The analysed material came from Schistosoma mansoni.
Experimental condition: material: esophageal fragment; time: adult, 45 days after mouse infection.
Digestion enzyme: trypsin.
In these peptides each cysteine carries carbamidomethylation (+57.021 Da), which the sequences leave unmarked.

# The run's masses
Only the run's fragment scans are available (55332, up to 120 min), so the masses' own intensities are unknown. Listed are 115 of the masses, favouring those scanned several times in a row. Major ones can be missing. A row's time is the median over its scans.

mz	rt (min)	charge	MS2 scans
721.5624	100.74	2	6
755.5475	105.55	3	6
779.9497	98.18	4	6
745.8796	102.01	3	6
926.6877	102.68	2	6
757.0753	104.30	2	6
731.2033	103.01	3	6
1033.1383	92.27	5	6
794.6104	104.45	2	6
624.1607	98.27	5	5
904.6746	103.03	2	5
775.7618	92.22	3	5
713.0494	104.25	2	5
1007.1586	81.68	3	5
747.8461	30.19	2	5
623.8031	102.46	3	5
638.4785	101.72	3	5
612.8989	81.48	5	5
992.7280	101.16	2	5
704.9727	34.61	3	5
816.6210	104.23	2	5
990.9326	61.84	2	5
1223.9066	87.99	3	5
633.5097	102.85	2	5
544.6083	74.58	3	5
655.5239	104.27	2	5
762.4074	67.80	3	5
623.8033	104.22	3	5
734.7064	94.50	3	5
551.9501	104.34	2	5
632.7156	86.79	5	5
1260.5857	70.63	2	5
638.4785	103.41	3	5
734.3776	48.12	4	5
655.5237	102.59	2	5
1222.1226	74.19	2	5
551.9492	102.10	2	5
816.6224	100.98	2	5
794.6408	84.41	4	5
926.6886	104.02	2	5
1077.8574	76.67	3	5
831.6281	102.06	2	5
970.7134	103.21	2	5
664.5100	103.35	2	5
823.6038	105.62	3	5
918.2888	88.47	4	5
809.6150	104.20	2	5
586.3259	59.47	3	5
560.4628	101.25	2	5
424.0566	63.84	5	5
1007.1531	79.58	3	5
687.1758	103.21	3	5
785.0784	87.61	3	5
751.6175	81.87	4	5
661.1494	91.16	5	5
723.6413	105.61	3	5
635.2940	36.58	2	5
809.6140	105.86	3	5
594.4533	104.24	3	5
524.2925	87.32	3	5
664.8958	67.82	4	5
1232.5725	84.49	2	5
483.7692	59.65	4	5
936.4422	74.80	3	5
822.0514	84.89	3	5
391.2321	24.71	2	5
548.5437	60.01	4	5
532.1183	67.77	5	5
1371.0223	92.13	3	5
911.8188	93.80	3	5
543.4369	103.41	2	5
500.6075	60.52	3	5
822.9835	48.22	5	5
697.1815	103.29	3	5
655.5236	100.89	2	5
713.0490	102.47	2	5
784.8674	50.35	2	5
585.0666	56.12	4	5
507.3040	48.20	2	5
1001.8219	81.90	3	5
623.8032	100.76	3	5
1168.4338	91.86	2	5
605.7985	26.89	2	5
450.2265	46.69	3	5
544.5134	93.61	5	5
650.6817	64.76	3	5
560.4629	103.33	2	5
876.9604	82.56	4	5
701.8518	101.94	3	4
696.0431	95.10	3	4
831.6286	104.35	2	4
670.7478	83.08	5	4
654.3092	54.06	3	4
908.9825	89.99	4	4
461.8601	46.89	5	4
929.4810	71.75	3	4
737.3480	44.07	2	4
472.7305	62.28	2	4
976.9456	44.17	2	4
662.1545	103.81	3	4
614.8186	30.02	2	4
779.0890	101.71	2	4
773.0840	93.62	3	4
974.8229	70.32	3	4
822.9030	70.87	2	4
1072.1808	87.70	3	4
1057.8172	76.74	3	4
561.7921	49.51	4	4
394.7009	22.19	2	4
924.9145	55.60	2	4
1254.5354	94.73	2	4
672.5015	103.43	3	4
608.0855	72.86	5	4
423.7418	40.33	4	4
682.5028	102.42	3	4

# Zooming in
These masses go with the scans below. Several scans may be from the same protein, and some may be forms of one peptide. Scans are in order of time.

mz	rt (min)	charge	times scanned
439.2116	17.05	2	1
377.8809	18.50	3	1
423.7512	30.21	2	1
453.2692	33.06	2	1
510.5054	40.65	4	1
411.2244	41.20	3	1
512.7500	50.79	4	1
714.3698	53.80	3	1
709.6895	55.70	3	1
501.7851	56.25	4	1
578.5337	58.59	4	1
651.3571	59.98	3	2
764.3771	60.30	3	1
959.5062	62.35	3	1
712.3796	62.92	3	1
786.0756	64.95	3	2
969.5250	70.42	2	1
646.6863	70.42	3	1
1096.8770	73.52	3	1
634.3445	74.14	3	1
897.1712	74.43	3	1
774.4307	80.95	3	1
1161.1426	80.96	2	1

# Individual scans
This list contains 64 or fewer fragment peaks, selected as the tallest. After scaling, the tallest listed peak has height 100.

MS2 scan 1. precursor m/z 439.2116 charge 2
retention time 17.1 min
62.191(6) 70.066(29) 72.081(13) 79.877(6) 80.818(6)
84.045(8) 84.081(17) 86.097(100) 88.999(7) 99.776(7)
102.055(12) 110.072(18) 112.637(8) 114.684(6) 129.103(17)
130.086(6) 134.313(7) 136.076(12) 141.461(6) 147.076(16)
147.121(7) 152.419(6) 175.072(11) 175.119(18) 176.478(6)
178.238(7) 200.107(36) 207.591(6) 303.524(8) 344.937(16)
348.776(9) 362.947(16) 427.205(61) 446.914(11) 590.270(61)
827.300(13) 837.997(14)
Peptide call: SSLYHDR 90%
Identified fragments: 86.097 immonium L/I | 110.072 immonium H | 136.076 immonium Y | 147.076 a2 | 175.072 b2 | 175.119 y1 | 427.205 y3 | 590.270 y4

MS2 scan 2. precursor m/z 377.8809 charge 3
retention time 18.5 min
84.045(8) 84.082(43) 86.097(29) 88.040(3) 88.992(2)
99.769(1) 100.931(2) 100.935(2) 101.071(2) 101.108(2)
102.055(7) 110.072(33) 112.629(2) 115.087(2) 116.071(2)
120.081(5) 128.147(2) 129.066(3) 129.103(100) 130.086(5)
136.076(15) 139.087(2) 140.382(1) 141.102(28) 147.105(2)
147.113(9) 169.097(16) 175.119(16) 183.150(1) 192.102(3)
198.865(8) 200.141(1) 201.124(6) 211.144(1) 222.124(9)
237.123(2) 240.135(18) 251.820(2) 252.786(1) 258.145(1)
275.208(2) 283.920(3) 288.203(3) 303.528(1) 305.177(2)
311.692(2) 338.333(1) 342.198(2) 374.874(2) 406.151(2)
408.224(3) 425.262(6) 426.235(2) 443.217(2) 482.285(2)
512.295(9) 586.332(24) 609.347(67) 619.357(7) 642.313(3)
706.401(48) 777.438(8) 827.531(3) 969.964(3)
Peptide call: EKPAPPSHLR 99%
Identified fragments: 84.045 immonium E-H2O | 84.082 immonium K-NH3 | 86.097 immonium L/I | 101.108 immonium K | 102.055 a1 | 110.072 immonium H | 169.097 b3-H2O^2+ | 175.119 y1 | 240.135 b2-H2O | 258.145 b2 | 288.203 y2 | 305.177 y5^2+ | 408.224 b4-H2O | 425.262 y3 | 426.235 b4 | 512.295 y4 | 609.347 y5 | 706.401 y6 | 777.438 y7

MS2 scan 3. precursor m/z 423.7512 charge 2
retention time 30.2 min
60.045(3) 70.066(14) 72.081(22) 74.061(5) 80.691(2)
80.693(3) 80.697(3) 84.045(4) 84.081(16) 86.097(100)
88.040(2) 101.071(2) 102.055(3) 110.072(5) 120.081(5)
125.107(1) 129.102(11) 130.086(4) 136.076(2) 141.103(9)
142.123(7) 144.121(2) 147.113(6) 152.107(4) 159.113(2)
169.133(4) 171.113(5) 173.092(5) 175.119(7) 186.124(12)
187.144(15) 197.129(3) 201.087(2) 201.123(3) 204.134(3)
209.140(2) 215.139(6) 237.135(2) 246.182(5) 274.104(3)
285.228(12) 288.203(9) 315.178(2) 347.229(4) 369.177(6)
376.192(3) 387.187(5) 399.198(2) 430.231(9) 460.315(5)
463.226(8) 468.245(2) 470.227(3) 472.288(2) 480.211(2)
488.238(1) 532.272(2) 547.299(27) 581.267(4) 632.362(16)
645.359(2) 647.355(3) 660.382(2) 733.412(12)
Peptide call: LTGDLTVK 99%
Identified fragments: 72.081 immonium V | 74.061 immonium T | 84.081 immonium K-NH3 | 86.097 immonium L/I | 88.040 immonium D | 129.102 y1-H2O | 130.086 y1-NH3 | 147.113 y1 | 187.144 a2 | 197.129 b2-H2O | 201.123 internal TV | 215.139 b2 | 246.182 y2 | 274.104 internal TGD | 347.229 y3 | 369.177 b4-H2O | 387.187 b4 | 460.315 y4 | 632.362 y6 | 733.412 y7

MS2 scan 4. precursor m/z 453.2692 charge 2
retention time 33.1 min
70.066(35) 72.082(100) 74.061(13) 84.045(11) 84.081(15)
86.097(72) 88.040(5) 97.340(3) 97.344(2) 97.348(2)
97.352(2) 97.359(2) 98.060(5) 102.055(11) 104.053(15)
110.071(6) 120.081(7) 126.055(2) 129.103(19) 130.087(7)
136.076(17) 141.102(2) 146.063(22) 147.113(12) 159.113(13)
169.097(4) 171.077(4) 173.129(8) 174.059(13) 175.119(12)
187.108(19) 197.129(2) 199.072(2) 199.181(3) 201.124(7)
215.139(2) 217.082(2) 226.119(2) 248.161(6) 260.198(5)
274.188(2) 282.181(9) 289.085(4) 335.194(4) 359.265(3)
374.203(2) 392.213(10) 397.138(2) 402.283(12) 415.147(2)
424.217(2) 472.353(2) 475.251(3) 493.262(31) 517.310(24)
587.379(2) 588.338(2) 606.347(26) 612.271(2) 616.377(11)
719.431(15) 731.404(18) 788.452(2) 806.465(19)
Peptide call: VSLLTGSTK 99%
Identified fragments: 72.082 immonium V | 74.061 immonium T | 84.081 immonium K-NH3 | 86.097 immonium L/I | 129.103 y1-H2O | 130.087 y1-NH3 | 147.113 y1 | 159.113 a2 | 169.097 b2-H2O | 173.129 internal SL-CO | 187.108 b2 | 197.129 internal LT-H2O | 201.124 internal SL | 215.139 internal LT | 248.161 y2 | 282.181 b3-H2O | 335.194 y3 | 374.203 y4-H2O | 392.213 y4 | 475.251 y5-H2O | 493.262 y5 | 588.338 y6-H2O | 606.347 y6 | 719.431 y7 | 788.452 y8-H2O | 806.465 y8

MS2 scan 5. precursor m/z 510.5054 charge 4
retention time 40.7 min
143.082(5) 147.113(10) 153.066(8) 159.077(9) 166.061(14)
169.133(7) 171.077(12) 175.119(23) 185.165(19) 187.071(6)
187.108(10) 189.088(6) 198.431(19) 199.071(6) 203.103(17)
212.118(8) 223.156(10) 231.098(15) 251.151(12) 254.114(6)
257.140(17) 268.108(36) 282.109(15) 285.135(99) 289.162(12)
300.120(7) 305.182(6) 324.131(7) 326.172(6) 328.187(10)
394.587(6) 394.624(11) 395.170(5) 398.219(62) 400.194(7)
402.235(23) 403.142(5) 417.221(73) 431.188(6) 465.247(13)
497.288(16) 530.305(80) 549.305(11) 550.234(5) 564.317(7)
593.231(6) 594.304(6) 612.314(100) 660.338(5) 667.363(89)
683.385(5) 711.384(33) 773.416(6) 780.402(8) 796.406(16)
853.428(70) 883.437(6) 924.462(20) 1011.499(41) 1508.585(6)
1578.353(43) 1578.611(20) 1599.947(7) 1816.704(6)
Peptide call: FHLVDVSTESAGEHIQNR 99%
Identified fragments: 159.077 internal SA | 171.077 internal ST-H2O | 175.119 y1 | 187.071 internal GE | 187.108 internal VS | 189.088 internal ST | 203.103 internal TE-CO | 223.156 internal HL-CO | 231.098 internal TE | 251.151 internal HL | 257.140 a2 | 285.135 b2 | 289.162 y2 | 324.131 internal GEH | 328.187 internal LVD | 395.170 internal AGEH | 398.219 b3 | 400.194 y3-NH3 | 417.221 y3 | 465.247 internal HLVD | 497.288 b4 | 530.305 y4 | 594.304 b5-H2O | 612.314 b5 | 667.363 y5 | 683.385 a6 | 711.384 b6 | 780.402 b7-H2O | 796.406 y6 | 853.428 y7 | 924.462 y8 | 1011.499 y9

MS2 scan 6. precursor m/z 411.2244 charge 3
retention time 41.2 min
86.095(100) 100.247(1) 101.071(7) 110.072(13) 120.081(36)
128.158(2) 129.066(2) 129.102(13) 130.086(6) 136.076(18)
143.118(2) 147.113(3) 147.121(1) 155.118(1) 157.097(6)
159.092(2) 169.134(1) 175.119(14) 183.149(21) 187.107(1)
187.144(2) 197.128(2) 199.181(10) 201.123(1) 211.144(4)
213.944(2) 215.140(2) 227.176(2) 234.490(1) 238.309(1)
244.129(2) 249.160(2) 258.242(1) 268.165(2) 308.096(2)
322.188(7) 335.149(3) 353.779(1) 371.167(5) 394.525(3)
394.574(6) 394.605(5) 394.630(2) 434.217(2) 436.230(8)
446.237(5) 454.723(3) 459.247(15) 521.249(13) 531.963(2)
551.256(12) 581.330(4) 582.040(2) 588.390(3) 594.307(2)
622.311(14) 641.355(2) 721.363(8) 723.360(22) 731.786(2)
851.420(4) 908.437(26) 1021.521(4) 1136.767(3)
Peptide call: LPLGQTYHFR 99%
Identified fragments: 86.095 immonium L/I | 101.071 immonium Q | 110.072 immonium H | 120.081 immonium F | 136.076 immonium Y | 175.119 y1 | 183.149 a2 | 211.144 b2 | 268.165 internal PLG | 322.188 y2 | 454.723 y7^2+ | 459.247 y3 | 622.311 y4 | 723.360 y5 | 851.420 y6 | 908.437 y7 | 1021.521 y8

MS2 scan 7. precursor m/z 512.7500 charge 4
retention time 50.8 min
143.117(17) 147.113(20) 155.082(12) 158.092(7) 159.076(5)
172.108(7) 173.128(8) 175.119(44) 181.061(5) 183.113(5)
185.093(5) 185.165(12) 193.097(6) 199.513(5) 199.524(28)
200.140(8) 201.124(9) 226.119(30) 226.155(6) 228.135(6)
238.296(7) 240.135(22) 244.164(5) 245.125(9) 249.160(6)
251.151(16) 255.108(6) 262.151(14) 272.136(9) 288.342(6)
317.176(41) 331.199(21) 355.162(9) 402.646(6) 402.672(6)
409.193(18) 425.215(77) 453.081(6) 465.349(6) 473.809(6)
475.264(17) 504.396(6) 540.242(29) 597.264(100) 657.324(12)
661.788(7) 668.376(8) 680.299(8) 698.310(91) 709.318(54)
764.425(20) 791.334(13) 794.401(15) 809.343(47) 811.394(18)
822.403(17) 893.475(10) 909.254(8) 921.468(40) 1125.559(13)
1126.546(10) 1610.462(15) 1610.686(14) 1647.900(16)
Peptide call: DRHWNIVFGPQTGDYSR 99%
Identified fragments: 155.082 internal GP | 158.092 y1-NH3 | 159.076 internal TG | 175.119 y1 | 200.140 internal NI-CO | 226.119 internal PQ | 228.135 internal NI | 245.125 y2-NH3 | 255.108 b2-NH3 | 262.151 y2 | 272.136 b2 | 355.162 b5^2+ | 409.193 b3 | 425.215 y3 | 540.242 y4 | 597.264 y5 | 680.299 y6-H2O | 698.310 y6 | 709.318 b5 | 809.343 y7-NH3 | 811.394 y14-H2O^2+ | 822.403 b6 | 893.475 a7 | 921.468 b7 | 1125.559 b9

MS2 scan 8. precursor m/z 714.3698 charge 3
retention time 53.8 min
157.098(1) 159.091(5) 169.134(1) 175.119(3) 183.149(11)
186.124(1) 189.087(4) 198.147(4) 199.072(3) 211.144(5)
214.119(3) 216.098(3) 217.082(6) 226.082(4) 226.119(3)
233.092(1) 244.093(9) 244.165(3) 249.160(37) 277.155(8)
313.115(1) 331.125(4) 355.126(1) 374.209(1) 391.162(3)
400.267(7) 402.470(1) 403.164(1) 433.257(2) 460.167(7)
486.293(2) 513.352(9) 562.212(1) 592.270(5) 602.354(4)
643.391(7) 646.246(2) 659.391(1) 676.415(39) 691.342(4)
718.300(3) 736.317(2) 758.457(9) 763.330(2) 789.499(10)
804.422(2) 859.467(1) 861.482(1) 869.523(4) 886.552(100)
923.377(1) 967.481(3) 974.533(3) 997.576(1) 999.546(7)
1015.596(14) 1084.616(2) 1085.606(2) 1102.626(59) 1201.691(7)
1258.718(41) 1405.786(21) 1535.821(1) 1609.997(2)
Peptide call: LYSENEFGVSEPIYLRPK 99%
Identified fragments: 157.098 internal GV | 183.149 internal PI-CO | 189.087 internal SE-CO | 199.072 internal SE-H2O | 211.144 internal PI | 216.098 internal EN-CO | 217.082 internal SE | 226.082 internal EN-H2O | 244.093 internal EN | 244.165 y2 | 249.160 a2 | 277.155 b2 | 313.115 internal SEN-H2O | 331.125 internal SEN | 374.209 internal PIY | 391.162 internal NEF | 400.267 y3 | 433.257 internal YLR | 460.167 internal SENE | 513.352 y4 | 643.391 internal PIYLR | 659.391 y5-NH3 | 676.415 y5 | 718.300 b6-H2O | 736.317 b6 | 789.499 y6 | 869.523 y7-NH3 | 886.552 y7 | 923.377 b8-NH3 | 997.576 y8-H2O | 1015.596 y8 | 1084.616 y9-H2O | 1085.606 y9-NH3 | 1102.626 y9 | 1201.691 y10 | 1258.718 y11 | 1405.786 y12

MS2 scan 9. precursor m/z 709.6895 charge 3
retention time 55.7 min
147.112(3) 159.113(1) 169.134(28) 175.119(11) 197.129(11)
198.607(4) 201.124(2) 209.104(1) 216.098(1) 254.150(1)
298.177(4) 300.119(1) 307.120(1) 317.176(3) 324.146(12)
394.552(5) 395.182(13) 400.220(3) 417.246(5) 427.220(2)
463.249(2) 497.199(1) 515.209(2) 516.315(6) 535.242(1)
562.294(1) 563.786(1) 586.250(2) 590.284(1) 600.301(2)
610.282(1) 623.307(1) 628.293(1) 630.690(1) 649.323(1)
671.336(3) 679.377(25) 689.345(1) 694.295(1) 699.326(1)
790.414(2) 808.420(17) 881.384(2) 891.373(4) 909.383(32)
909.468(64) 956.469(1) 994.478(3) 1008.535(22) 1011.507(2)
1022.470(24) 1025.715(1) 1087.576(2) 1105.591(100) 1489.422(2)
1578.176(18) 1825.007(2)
Peptide call: WHAPSDTGGLPVTEYVIER 99%
Identified fragments: 169.134 internal PV-CO | 175.119 y1 | 197.129 internal PV | 201.124 internal VT | 209.104 internal HA | 216.098 internal TGG | 298.177 internal PVT | 300.119 internal PSD | 324.146 b2 | 395.182 b3 | 400.220 y3-NH3 | 417.246 y3 | 427.220 internal PVTE | 515.209 internal PSDTGG | 516.315 y4 | 590.284 internal PVTEY | 679.377 y5 | 694.295 b6 | 790.414 y6-H2O | 808.420 y6 | 891.373 b9-H2O | 909.383 b9 | 909.468 y7 | 994.478 a10 | 1008.535 y8 | 1022.470 b10 | 1087.576 y9-H2O | 1105.591 y9

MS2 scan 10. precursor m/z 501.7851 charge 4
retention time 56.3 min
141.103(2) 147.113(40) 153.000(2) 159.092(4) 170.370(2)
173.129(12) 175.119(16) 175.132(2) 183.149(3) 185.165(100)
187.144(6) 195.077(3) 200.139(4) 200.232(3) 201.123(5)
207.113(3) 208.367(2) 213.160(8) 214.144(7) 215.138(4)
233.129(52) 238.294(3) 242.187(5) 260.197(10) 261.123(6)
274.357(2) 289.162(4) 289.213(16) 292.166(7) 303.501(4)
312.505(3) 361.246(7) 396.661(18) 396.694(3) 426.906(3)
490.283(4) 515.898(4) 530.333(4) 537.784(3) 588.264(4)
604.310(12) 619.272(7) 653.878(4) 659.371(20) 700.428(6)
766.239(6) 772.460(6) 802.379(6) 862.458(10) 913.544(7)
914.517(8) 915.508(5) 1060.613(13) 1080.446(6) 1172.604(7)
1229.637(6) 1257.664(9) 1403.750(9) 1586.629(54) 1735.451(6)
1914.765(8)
Peptide call: VIPYKDDLFGRPLETLK 99%
Identified fragments: 147.113 y1 | 185.165 a2 | 213.160 b2 | 242.187 y2-H2O | 260.197 y2 | 361.246 y3 | 490.283 y4 | 537.784 b9-NH3^2+ | 619.272 internal PYKDD | 700.428 y6 | 913.544 y8 | 1060.613 y9 | 1403.750 y12

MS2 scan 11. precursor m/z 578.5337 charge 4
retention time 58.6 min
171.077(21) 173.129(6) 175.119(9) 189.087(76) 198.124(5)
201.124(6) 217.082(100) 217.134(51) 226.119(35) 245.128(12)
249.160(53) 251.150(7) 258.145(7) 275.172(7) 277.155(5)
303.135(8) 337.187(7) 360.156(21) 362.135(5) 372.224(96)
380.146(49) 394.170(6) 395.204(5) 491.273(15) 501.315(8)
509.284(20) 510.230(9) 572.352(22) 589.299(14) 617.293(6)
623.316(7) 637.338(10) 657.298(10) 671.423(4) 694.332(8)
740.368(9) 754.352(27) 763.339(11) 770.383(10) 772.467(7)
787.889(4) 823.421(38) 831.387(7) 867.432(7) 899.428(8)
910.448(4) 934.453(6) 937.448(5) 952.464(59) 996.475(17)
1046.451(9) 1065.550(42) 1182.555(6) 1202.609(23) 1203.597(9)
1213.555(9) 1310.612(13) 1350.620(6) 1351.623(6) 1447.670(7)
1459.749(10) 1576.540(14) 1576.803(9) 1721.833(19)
Peptide call: SEYLPFDSGLHLEWQHPQK 99%
Identified fragments: 189.087 a2 | 198.124 internal PQ-CO | 217.082 b2 | 217.134 internal PF-CO | 226.119 internal PQ | 245.128 internal PF | 249.160 internal YL-CO | 251.150 internal LH | 258.145 y2-NH3 | 275.172 y2 | 277.155 internal YL | 360.156 internal PFD | 362.135 b3-H2O | 372.224 y3 | 380.146 b3 | 395.204 internal SGLH | 491.273 y4-H2O | 509.284 y4 | 617.293 internal PFDSGL | 637.338 y5 | 787.889 y13^2+ | 823.421 y6 | 934.453 y7-H2O | 952.464 y7 | 1065.550 y8 | 1202.609 y9 | 1459.749 y12 | 1721.833 y14

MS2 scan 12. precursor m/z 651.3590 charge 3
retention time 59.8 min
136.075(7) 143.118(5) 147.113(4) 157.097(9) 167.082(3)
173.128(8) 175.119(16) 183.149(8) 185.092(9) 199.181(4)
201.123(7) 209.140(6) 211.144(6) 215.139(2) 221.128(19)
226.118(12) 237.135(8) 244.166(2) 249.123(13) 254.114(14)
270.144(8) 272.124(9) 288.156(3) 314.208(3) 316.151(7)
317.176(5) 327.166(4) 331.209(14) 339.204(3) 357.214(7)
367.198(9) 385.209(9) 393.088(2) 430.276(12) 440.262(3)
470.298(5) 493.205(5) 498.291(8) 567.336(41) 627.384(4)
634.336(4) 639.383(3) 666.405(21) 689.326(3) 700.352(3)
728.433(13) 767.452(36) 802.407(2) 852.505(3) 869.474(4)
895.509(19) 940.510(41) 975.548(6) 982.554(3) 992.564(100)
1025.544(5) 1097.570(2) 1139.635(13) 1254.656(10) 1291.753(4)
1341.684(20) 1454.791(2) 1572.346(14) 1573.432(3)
Peptide call: IPSSLLSDFPQTVHVGVR 99%
Identified fragments: 157.097 internal VG | 167.082 internal PS-H2O | 173.128 internal SL-CO | 175.119 y1 | 183.149 a2 | 185.092 internal PS | 201.123 internal SL | 209.140 internal VH-CO | 211.144 b2 | 226.118 internal PQ | 237.135 internal VH | 254.114 internal PSS-H2O | 270.144 internal SSL-H2O | 272.124 internal PSS | 288.156 internal SSL | 314.208 internal SLL | 316.151 internal LSD | 327.166 internal PQT | 331.209 y3 | 357.214 a4 | 367.198 b4-H2O | 385.209 b4 | 430.276 y4 | 470.298 a5 | 498.291 b5 | 567.336 y5 | 666.405 y6 | 767.452 y7 | 895.509 y8 | 975.548 y9-NH3 | 992.564 y9 | 1139.635 y10 | 1254.656 y11 | 1341.684 y12 | 1454.791 y13

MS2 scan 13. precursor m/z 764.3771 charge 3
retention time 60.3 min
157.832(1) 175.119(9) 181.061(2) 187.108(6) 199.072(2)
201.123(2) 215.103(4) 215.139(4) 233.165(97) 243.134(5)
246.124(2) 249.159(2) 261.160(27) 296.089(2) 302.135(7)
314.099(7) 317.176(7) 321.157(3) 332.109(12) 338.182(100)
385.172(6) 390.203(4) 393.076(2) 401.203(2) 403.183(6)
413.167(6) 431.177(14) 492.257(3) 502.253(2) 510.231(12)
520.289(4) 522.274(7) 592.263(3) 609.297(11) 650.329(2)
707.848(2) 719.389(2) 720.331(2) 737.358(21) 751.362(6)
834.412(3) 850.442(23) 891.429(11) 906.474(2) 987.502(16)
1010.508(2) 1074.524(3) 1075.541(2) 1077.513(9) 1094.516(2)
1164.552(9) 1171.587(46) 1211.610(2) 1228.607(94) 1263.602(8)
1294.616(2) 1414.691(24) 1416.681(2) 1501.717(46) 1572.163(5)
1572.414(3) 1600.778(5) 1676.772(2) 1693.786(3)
Peptide call: FIESDVVSWGPSHLQVGDYR 99%
Identified fragments: 175.119 y1 | 187.108 internal VS | 215.103 internal DV | 215.139 internal IE-CO | 233.165 a2 | 243.134 internal IE | 261.160 b2 | 302.135 internal SDV | 314.099 internal ESD-H2O | 321.157 y2-NH3 | 332.109 internal ESD | 338.182 y2 | 390.203 b3 | 401.203 internal SDVV | 431.177 internal ESDV | 510.231 y4 | 592.263 b5 | 609.297 y5 | 707.848 y12^2+ | 720.331 y6-NH3 | 737.358 y6 | 751.362 y13^2+ | 850.442 y7 | 987.502 y8 | 1074.524 y9 | 1171.587 y10 | 1228.607 y11 | 1414.691 y12 | 1501.717 y13 | 1600.778 y14

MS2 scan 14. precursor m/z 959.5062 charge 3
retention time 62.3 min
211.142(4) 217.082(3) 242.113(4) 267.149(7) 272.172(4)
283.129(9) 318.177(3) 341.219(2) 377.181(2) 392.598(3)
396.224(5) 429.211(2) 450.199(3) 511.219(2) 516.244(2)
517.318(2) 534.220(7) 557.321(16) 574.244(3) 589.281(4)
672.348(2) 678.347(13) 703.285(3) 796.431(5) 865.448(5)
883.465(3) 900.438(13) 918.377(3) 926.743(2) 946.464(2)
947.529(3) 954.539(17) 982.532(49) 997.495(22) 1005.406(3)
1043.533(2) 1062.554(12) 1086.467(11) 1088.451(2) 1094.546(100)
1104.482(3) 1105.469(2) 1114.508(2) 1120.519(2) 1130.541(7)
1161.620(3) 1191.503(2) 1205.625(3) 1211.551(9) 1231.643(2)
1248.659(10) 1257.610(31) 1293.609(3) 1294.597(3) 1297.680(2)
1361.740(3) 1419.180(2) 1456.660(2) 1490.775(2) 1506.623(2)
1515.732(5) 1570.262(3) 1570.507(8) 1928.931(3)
Peptide call: RPAAISAESVPGSYEISVDRLPLGQTY 90%
Identified fragments: 242.113 internal PGS | 283.129 y2 | 396.224 internal PLGQ | 450.199 y4-H2O | 534.220 internal PGSYE | 678.347 y6 | 796.431 b8 | 865.448 b9-H2O | 883.465 b9 | 947.529 y8 | 954.539 a10 | 982.532 b10 | 1043.533 b20^2+ | 1062.554 y9 | 1161.620 y10 | 1205.625 b13-H2O | 1231.643 y11-NH3 | 1248.659 y11 | 1297.680 b25^2+ | 1361.740 y12 | 1490.775 y13 | 1515.732 b15

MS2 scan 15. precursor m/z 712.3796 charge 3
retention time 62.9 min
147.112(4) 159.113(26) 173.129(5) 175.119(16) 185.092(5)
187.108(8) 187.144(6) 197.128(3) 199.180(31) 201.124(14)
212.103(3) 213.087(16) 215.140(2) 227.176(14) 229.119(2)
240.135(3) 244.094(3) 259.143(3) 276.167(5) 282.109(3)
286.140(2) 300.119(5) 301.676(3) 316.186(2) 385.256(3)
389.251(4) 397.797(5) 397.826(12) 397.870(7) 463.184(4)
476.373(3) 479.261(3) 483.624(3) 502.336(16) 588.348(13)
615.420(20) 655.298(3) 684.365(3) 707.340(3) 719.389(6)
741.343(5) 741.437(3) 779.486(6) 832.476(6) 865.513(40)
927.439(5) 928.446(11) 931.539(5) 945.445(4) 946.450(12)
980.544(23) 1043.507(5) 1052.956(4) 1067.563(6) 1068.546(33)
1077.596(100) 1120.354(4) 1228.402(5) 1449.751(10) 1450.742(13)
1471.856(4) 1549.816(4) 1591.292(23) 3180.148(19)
Peptide call: SVEKDGLESLPDSYLILTR 99%
Identified fragments: 159.113 a2 | 173.129 internal SL-CO | 175.119 y1 | 185.092 internal PD-CO | 187.108 b2 | 187.144 internal LT-CO | 197.128 internal LT-H2O | 199.180 internal LI-CO | 201.124 internal SL | 213.087 internal PD | 215.140 internal LT | 227.176 internal LI | 229.119 internal VE | 259.143 y2-NH3 | 276.167 y2 | 282.109 internal PDS-H2O | 286.140 internal DGL | 300.119 internal PDS | 389.251 y3 | 463.184 internal PDSY | 502.336 y4 | 615.420 y5 | 865.513 y7 | 927.439 b9-H2O | 945.445 b9 | 980.544 y8 | 1077.596 y9

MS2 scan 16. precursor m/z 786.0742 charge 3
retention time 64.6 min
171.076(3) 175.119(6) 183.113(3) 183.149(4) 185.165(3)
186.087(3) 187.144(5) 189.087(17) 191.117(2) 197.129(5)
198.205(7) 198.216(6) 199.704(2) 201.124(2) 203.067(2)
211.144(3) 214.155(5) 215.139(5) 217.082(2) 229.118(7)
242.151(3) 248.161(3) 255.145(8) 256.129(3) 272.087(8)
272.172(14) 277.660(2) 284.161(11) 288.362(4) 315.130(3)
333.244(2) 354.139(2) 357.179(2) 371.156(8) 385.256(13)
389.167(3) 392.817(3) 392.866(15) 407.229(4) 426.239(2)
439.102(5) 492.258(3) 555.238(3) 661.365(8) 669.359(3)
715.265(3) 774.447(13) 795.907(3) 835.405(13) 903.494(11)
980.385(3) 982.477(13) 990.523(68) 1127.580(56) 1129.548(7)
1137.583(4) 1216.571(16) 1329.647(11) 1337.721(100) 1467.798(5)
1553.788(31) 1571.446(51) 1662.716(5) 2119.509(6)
Peptide call: STIDSSVLSEPIHSEIFEIPR 99%
Identified fragments: 171.076 b2-H2O | 175.119 y1 | 183.113 internal LS-H2O | 183.149 internal PI-CO | 187.144 internal TI-CO | 189.087 b2 | 197.129 internal TI-H2O | 201.124 internal LS | 203.067 internal DS | 211.144 internal PI | 215.139 internal TI | 217.082 internal SE | 229.118 internal ID | 255.145 y2-NH3 | 272.172 y2 | 284.161 b3-H2O | 354.139 internal HSE | 385.256 y3 | 389.167 internal DSSV | 661.365 y5 | 669.359 y11^2+ | 774.447 y6 | 903.494 y7 | 990.523 y8 | 1127.580 y9 | 1337.721 y11 | 1553.788 y13

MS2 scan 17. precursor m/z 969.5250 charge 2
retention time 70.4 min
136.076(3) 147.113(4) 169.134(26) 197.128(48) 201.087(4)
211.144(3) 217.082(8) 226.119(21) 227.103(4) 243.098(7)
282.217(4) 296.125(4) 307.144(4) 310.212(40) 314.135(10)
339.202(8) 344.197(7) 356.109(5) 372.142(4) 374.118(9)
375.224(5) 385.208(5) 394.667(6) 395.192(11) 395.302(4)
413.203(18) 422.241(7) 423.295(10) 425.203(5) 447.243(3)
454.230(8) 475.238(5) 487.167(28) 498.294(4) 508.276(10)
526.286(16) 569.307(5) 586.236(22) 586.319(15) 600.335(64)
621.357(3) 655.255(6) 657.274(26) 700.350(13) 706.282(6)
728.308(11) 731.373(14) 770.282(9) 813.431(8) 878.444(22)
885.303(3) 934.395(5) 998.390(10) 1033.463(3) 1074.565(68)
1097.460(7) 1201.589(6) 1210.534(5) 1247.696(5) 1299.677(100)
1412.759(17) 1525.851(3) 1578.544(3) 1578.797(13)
Peptide call: SEPVILPQPVFMPQLDK 99%
Identified fragments: 147.113 y1 | 169.134 internal PV-CO | 197.128 internal PV | 211.144 internal LP | 217.082 b2 | 226.119 internal PQ | 227.103 internal EP | 296.125 b3-H2O | 310.212 internal PVI | 314.135 b3 | 339.202 internal LPQ | 344.197 internal PVF | 375.224 y3 | 385.208 a4 | 395.192 b4-H2O | 413.203 b4 | 422.241 internal PQPV | 423.295 internal PVIL | 454.230 internal PQLD | 475.238 internal PVFM | 498.294 a5 | 508.276 b5-H2O | 526.286 b5 | 569.307 internal PQPVF | 600.335 y5 | 621.357 b6-H2O | 700.350 internal PQPVFM | 731.373 y6 | 878.444 y7 | 1074.565 y9 | 1299.677 y11 | 1412.759 y12 | 1525.851 y13

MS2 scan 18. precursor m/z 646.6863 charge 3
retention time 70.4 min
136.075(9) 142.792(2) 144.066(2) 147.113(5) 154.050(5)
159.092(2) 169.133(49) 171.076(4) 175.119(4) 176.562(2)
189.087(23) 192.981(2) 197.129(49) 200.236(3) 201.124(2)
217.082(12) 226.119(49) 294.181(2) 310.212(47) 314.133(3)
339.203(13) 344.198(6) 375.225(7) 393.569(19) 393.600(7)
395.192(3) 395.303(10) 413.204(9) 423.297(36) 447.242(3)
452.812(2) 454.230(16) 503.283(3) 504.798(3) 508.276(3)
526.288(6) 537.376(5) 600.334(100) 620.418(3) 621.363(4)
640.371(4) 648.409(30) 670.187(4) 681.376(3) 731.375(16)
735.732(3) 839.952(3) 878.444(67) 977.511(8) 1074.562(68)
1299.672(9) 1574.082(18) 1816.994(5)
Same neutral mass as scan 17, at another charge and at about the same time. Shared peaks include scan 17's b5, y1, y3, y5, y6, y7, y9 and y11.
Peptide call: SEPVILPQPVFMPQLDK 99%
Identified fragments: 147.113 y1 | 169.133 internal PV-CO | 189.087 a2 | 197.129 internal PV | 217.082 b2 | 226.119 internal PQ | 310.212 internal PVI | 314.133 b3 | 339.203 internal LPQ | 344.198 internal PVF | 375.225 y3 | 395.192 b4-H2O | 413.204 b4 | 423.297 internal PVIL | 454.230 internal PQLD | 503.283 y4 | 508.276 b5-H2O | 526.288 b5 | 600.334 y5 | 621.363 b6-H2O | 648.409 internal PVILPQ | 731.375 y6 | 878.444 y7 | 977.511 y8 | 1074.562 y9 | 1299.672 y11

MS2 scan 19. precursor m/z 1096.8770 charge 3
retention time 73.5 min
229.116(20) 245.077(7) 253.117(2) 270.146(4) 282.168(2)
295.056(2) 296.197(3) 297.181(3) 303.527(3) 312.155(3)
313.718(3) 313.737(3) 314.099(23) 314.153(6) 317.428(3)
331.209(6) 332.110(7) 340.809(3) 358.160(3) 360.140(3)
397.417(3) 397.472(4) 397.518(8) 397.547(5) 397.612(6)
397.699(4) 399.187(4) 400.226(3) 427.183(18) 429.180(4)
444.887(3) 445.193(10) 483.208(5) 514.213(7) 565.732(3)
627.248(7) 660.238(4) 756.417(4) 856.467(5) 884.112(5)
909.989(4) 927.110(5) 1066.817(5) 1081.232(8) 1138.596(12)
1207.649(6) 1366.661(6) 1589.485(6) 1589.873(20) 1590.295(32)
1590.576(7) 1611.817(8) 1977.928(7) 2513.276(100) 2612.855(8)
Peptide call: LDESLSMPSAYVIEATEASRPNAPWIEVGR 60% or other 40%
Identified fragments: 229.116 b2 | 314.099 internal DES-H2O | 331.209 y3 | 332.110 internal DES | 358.160 b3 | 427.183 b4-H2O | 445.193 b4 | 856.467 y7 | 1138.596 y10 | 2513.276 y23

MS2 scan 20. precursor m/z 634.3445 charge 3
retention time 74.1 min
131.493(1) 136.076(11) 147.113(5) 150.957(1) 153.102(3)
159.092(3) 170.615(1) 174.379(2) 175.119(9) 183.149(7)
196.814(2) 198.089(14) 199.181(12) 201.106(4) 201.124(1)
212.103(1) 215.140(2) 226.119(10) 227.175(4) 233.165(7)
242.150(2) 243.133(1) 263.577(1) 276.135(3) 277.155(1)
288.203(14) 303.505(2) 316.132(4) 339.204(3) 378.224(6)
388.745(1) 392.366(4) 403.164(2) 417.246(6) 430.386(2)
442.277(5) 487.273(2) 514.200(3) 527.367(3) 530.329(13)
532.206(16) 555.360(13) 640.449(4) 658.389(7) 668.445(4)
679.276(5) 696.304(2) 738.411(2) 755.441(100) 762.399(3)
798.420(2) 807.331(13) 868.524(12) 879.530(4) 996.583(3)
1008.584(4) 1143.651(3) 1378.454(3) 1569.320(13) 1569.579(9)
Peptide call: LLPMSSEFQLPQIELR 99%
Identified fragments: 175.119 y1 | 199.181 a2 | 215.140 internal IE-CO | 226.119 internal PQ | 227.175 b2 | 242.150 internal QL | 243.133 internal IE | 276.135 internal FQ | 288.203 y2 | 316.132 internal PMS | 339.204 internal QLP | 378.224 y6^2+ | 403.164 internal PMSS | 417.246 y3 | 530.329 y4 | 532.206 internal PMSSE | 658.389 y5 | 679.276 internal PMSSEF | 738.411 y6-NH3 | 755.441 y6 | 868.524 y7 | 996.583 y8 | 1143.651 y9

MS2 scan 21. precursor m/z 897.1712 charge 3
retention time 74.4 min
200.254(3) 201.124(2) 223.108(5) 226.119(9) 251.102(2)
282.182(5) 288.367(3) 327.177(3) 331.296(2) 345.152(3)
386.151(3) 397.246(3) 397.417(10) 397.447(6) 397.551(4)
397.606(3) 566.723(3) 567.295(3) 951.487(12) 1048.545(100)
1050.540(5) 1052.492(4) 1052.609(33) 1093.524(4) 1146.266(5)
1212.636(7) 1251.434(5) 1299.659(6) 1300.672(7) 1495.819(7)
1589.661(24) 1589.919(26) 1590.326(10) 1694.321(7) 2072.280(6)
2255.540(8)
Peptide call: VSLLTGSTKGALLTWLPPSTVTFSGR 60% or other 40%
Identified fragments: 282.182 b3-H2O | 567.295 y5 | 951.487 y9 | 1048.545 y10

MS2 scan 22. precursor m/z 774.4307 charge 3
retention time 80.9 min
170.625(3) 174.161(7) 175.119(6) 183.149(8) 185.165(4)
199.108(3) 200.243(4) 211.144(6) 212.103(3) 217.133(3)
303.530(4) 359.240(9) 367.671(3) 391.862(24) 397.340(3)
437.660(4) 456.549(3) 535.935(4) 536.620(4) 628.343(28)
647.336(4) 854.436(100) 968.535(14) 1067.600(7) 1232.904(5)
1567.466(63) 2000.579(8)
Peptide call: SSLPFISAEPLIVLPEGPDAIR 60% or other 40%
Identified fragments: 175.119 y1 | 183.149 internal LP-CO | 211.144 internal LP | 359.240 y3 | 628.343 y6 | 854.436 y8

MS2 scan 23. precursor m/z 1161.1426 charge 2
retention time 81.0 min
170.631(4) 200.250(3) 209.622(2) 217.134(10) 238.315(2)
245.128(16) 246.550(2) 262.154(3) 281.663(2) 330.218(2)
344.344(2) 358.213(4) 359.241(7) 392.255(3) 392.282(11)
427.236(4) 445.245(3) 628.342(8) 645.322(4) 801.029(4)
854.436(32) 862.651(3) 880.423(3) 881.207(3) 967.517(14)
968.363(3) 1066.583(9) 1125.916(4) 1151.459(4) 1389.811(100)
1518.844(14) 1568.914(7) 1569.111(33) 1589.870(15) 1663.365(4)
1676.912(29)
Peptide call: SSLPFISAEPLIVLPEGPDAIR 90%
Identified fragments: 217.134 internal PF-CO | 245.128 internal PF | 358.213 internal LPF | 359.241 y3 | 445.245 internal SLPF | 628.342 y6 | 645.322 internal PFISAE | 854.436 y8 | 967.517 y9 | 1066.583 y10 | 1389.811 y13 | 1518.844 y14 | 1589.870 y15 | 1676.912 y16

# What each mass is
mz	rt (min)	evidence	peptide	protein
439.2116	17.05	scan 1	SSLYHDR	Titin (A0A5K4F423)
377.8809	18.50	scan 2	EKPAPPSHLR	Titin (A0A5K4F423)
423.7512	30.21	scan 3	LTGDLTVK	Titin (A0A5K4F423)
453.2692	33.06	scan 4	VSLLTGSTK	Titin (A0A5K4F423)
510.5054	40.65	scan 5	FHLVDVSTESAGEHIQNR	Titin (A0A5K4F423)
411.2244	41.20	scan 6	LPLGQTYHFR	Titin (A0A5K4F423)
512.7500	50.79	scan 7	DRHWNIVFGPQTGDYSR	Titin (A0A5K4F423)
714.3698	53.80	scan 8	LYSENEFGVSEPIYLRPK	Titin (A0A5K4F423)
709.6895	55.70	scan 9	WHAPSDTGGLPVTEYVIER	Titin (A0A5K4F423)
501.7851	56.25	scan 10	VIPYKDDLFGRPLETLK	Titin (A0A5K4F423)
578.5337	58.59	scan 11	SEYLPFDSGLHLEWQHPQK	Titin (A0A5K4F423)
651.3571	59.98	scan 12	IPSSLLSDFPQTVHVGVR	Titin (A0A5K4F423)
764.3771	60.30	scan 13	FIESDVVSWGPSHLQVGDYR	Titin (A0A5K4F423)
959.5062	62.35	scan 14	RPAAISAESVPGSYEISVDRLPLGQTY	Titin (A0A5K4F423)
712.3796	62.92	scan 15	SVEKDGLESLPDSYLILTR	Titin (A0A5K4F423)
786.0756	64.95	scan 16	STIDSSVLSEPIHSEIFEIPR	Titin (A0A5K4F423)
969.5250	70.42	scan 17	SEPVILPQPVFMPQLDK	Titin (A0A5K4F423)
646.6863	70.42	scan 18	SEPVILPQPVFMPQLDK	Titin (A0A5K4F423)
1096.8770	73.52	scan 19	LDESLSMPSAYVIEATEASRPNAPWIEVGR (uncertain)	Titin (A0A5K4F423), if the peptide is right
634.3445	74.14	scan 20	LLPMSSEFQLPQIELR	Titin (A0A5K4F423)
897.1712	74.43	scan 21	VSLLTGSTKGALLTWLPPSTVTFSGR (uncertain)	Titin (A0A5K4F423), if the peptide is right
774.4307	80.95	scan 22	SSLPFISAEPLIVLPEGPDAIR (uncertain)	Titin (A0A5K4F423), if the peptide is right
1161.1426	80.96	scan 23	SSLPFISAEPLIVLPEGPDAIR	Titin (A0A5K4F423)

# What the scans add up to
- Scans 1, 2, 3, 4, 5, 6, 7, 8, 9, 10, 11, 12, 13, 14, 15, 16, 17, 18, 20 and 23: 19 peptides of Titin (A0A5K4F423). These scans cover residues 5296-5312, 5361-5378, 5420-5426, 5481-5498, 5580-5598, 5668-5689, 5842-5860, 5954-5972, 6091-6106, 6210-6229, 6257-6274, 6316-6345, 6355-6371, 6375-6393, 6492-6512, 6520-6527 and 6599-6615 of its 8564 residues. Scans 19, 21 and 22 may belong here too.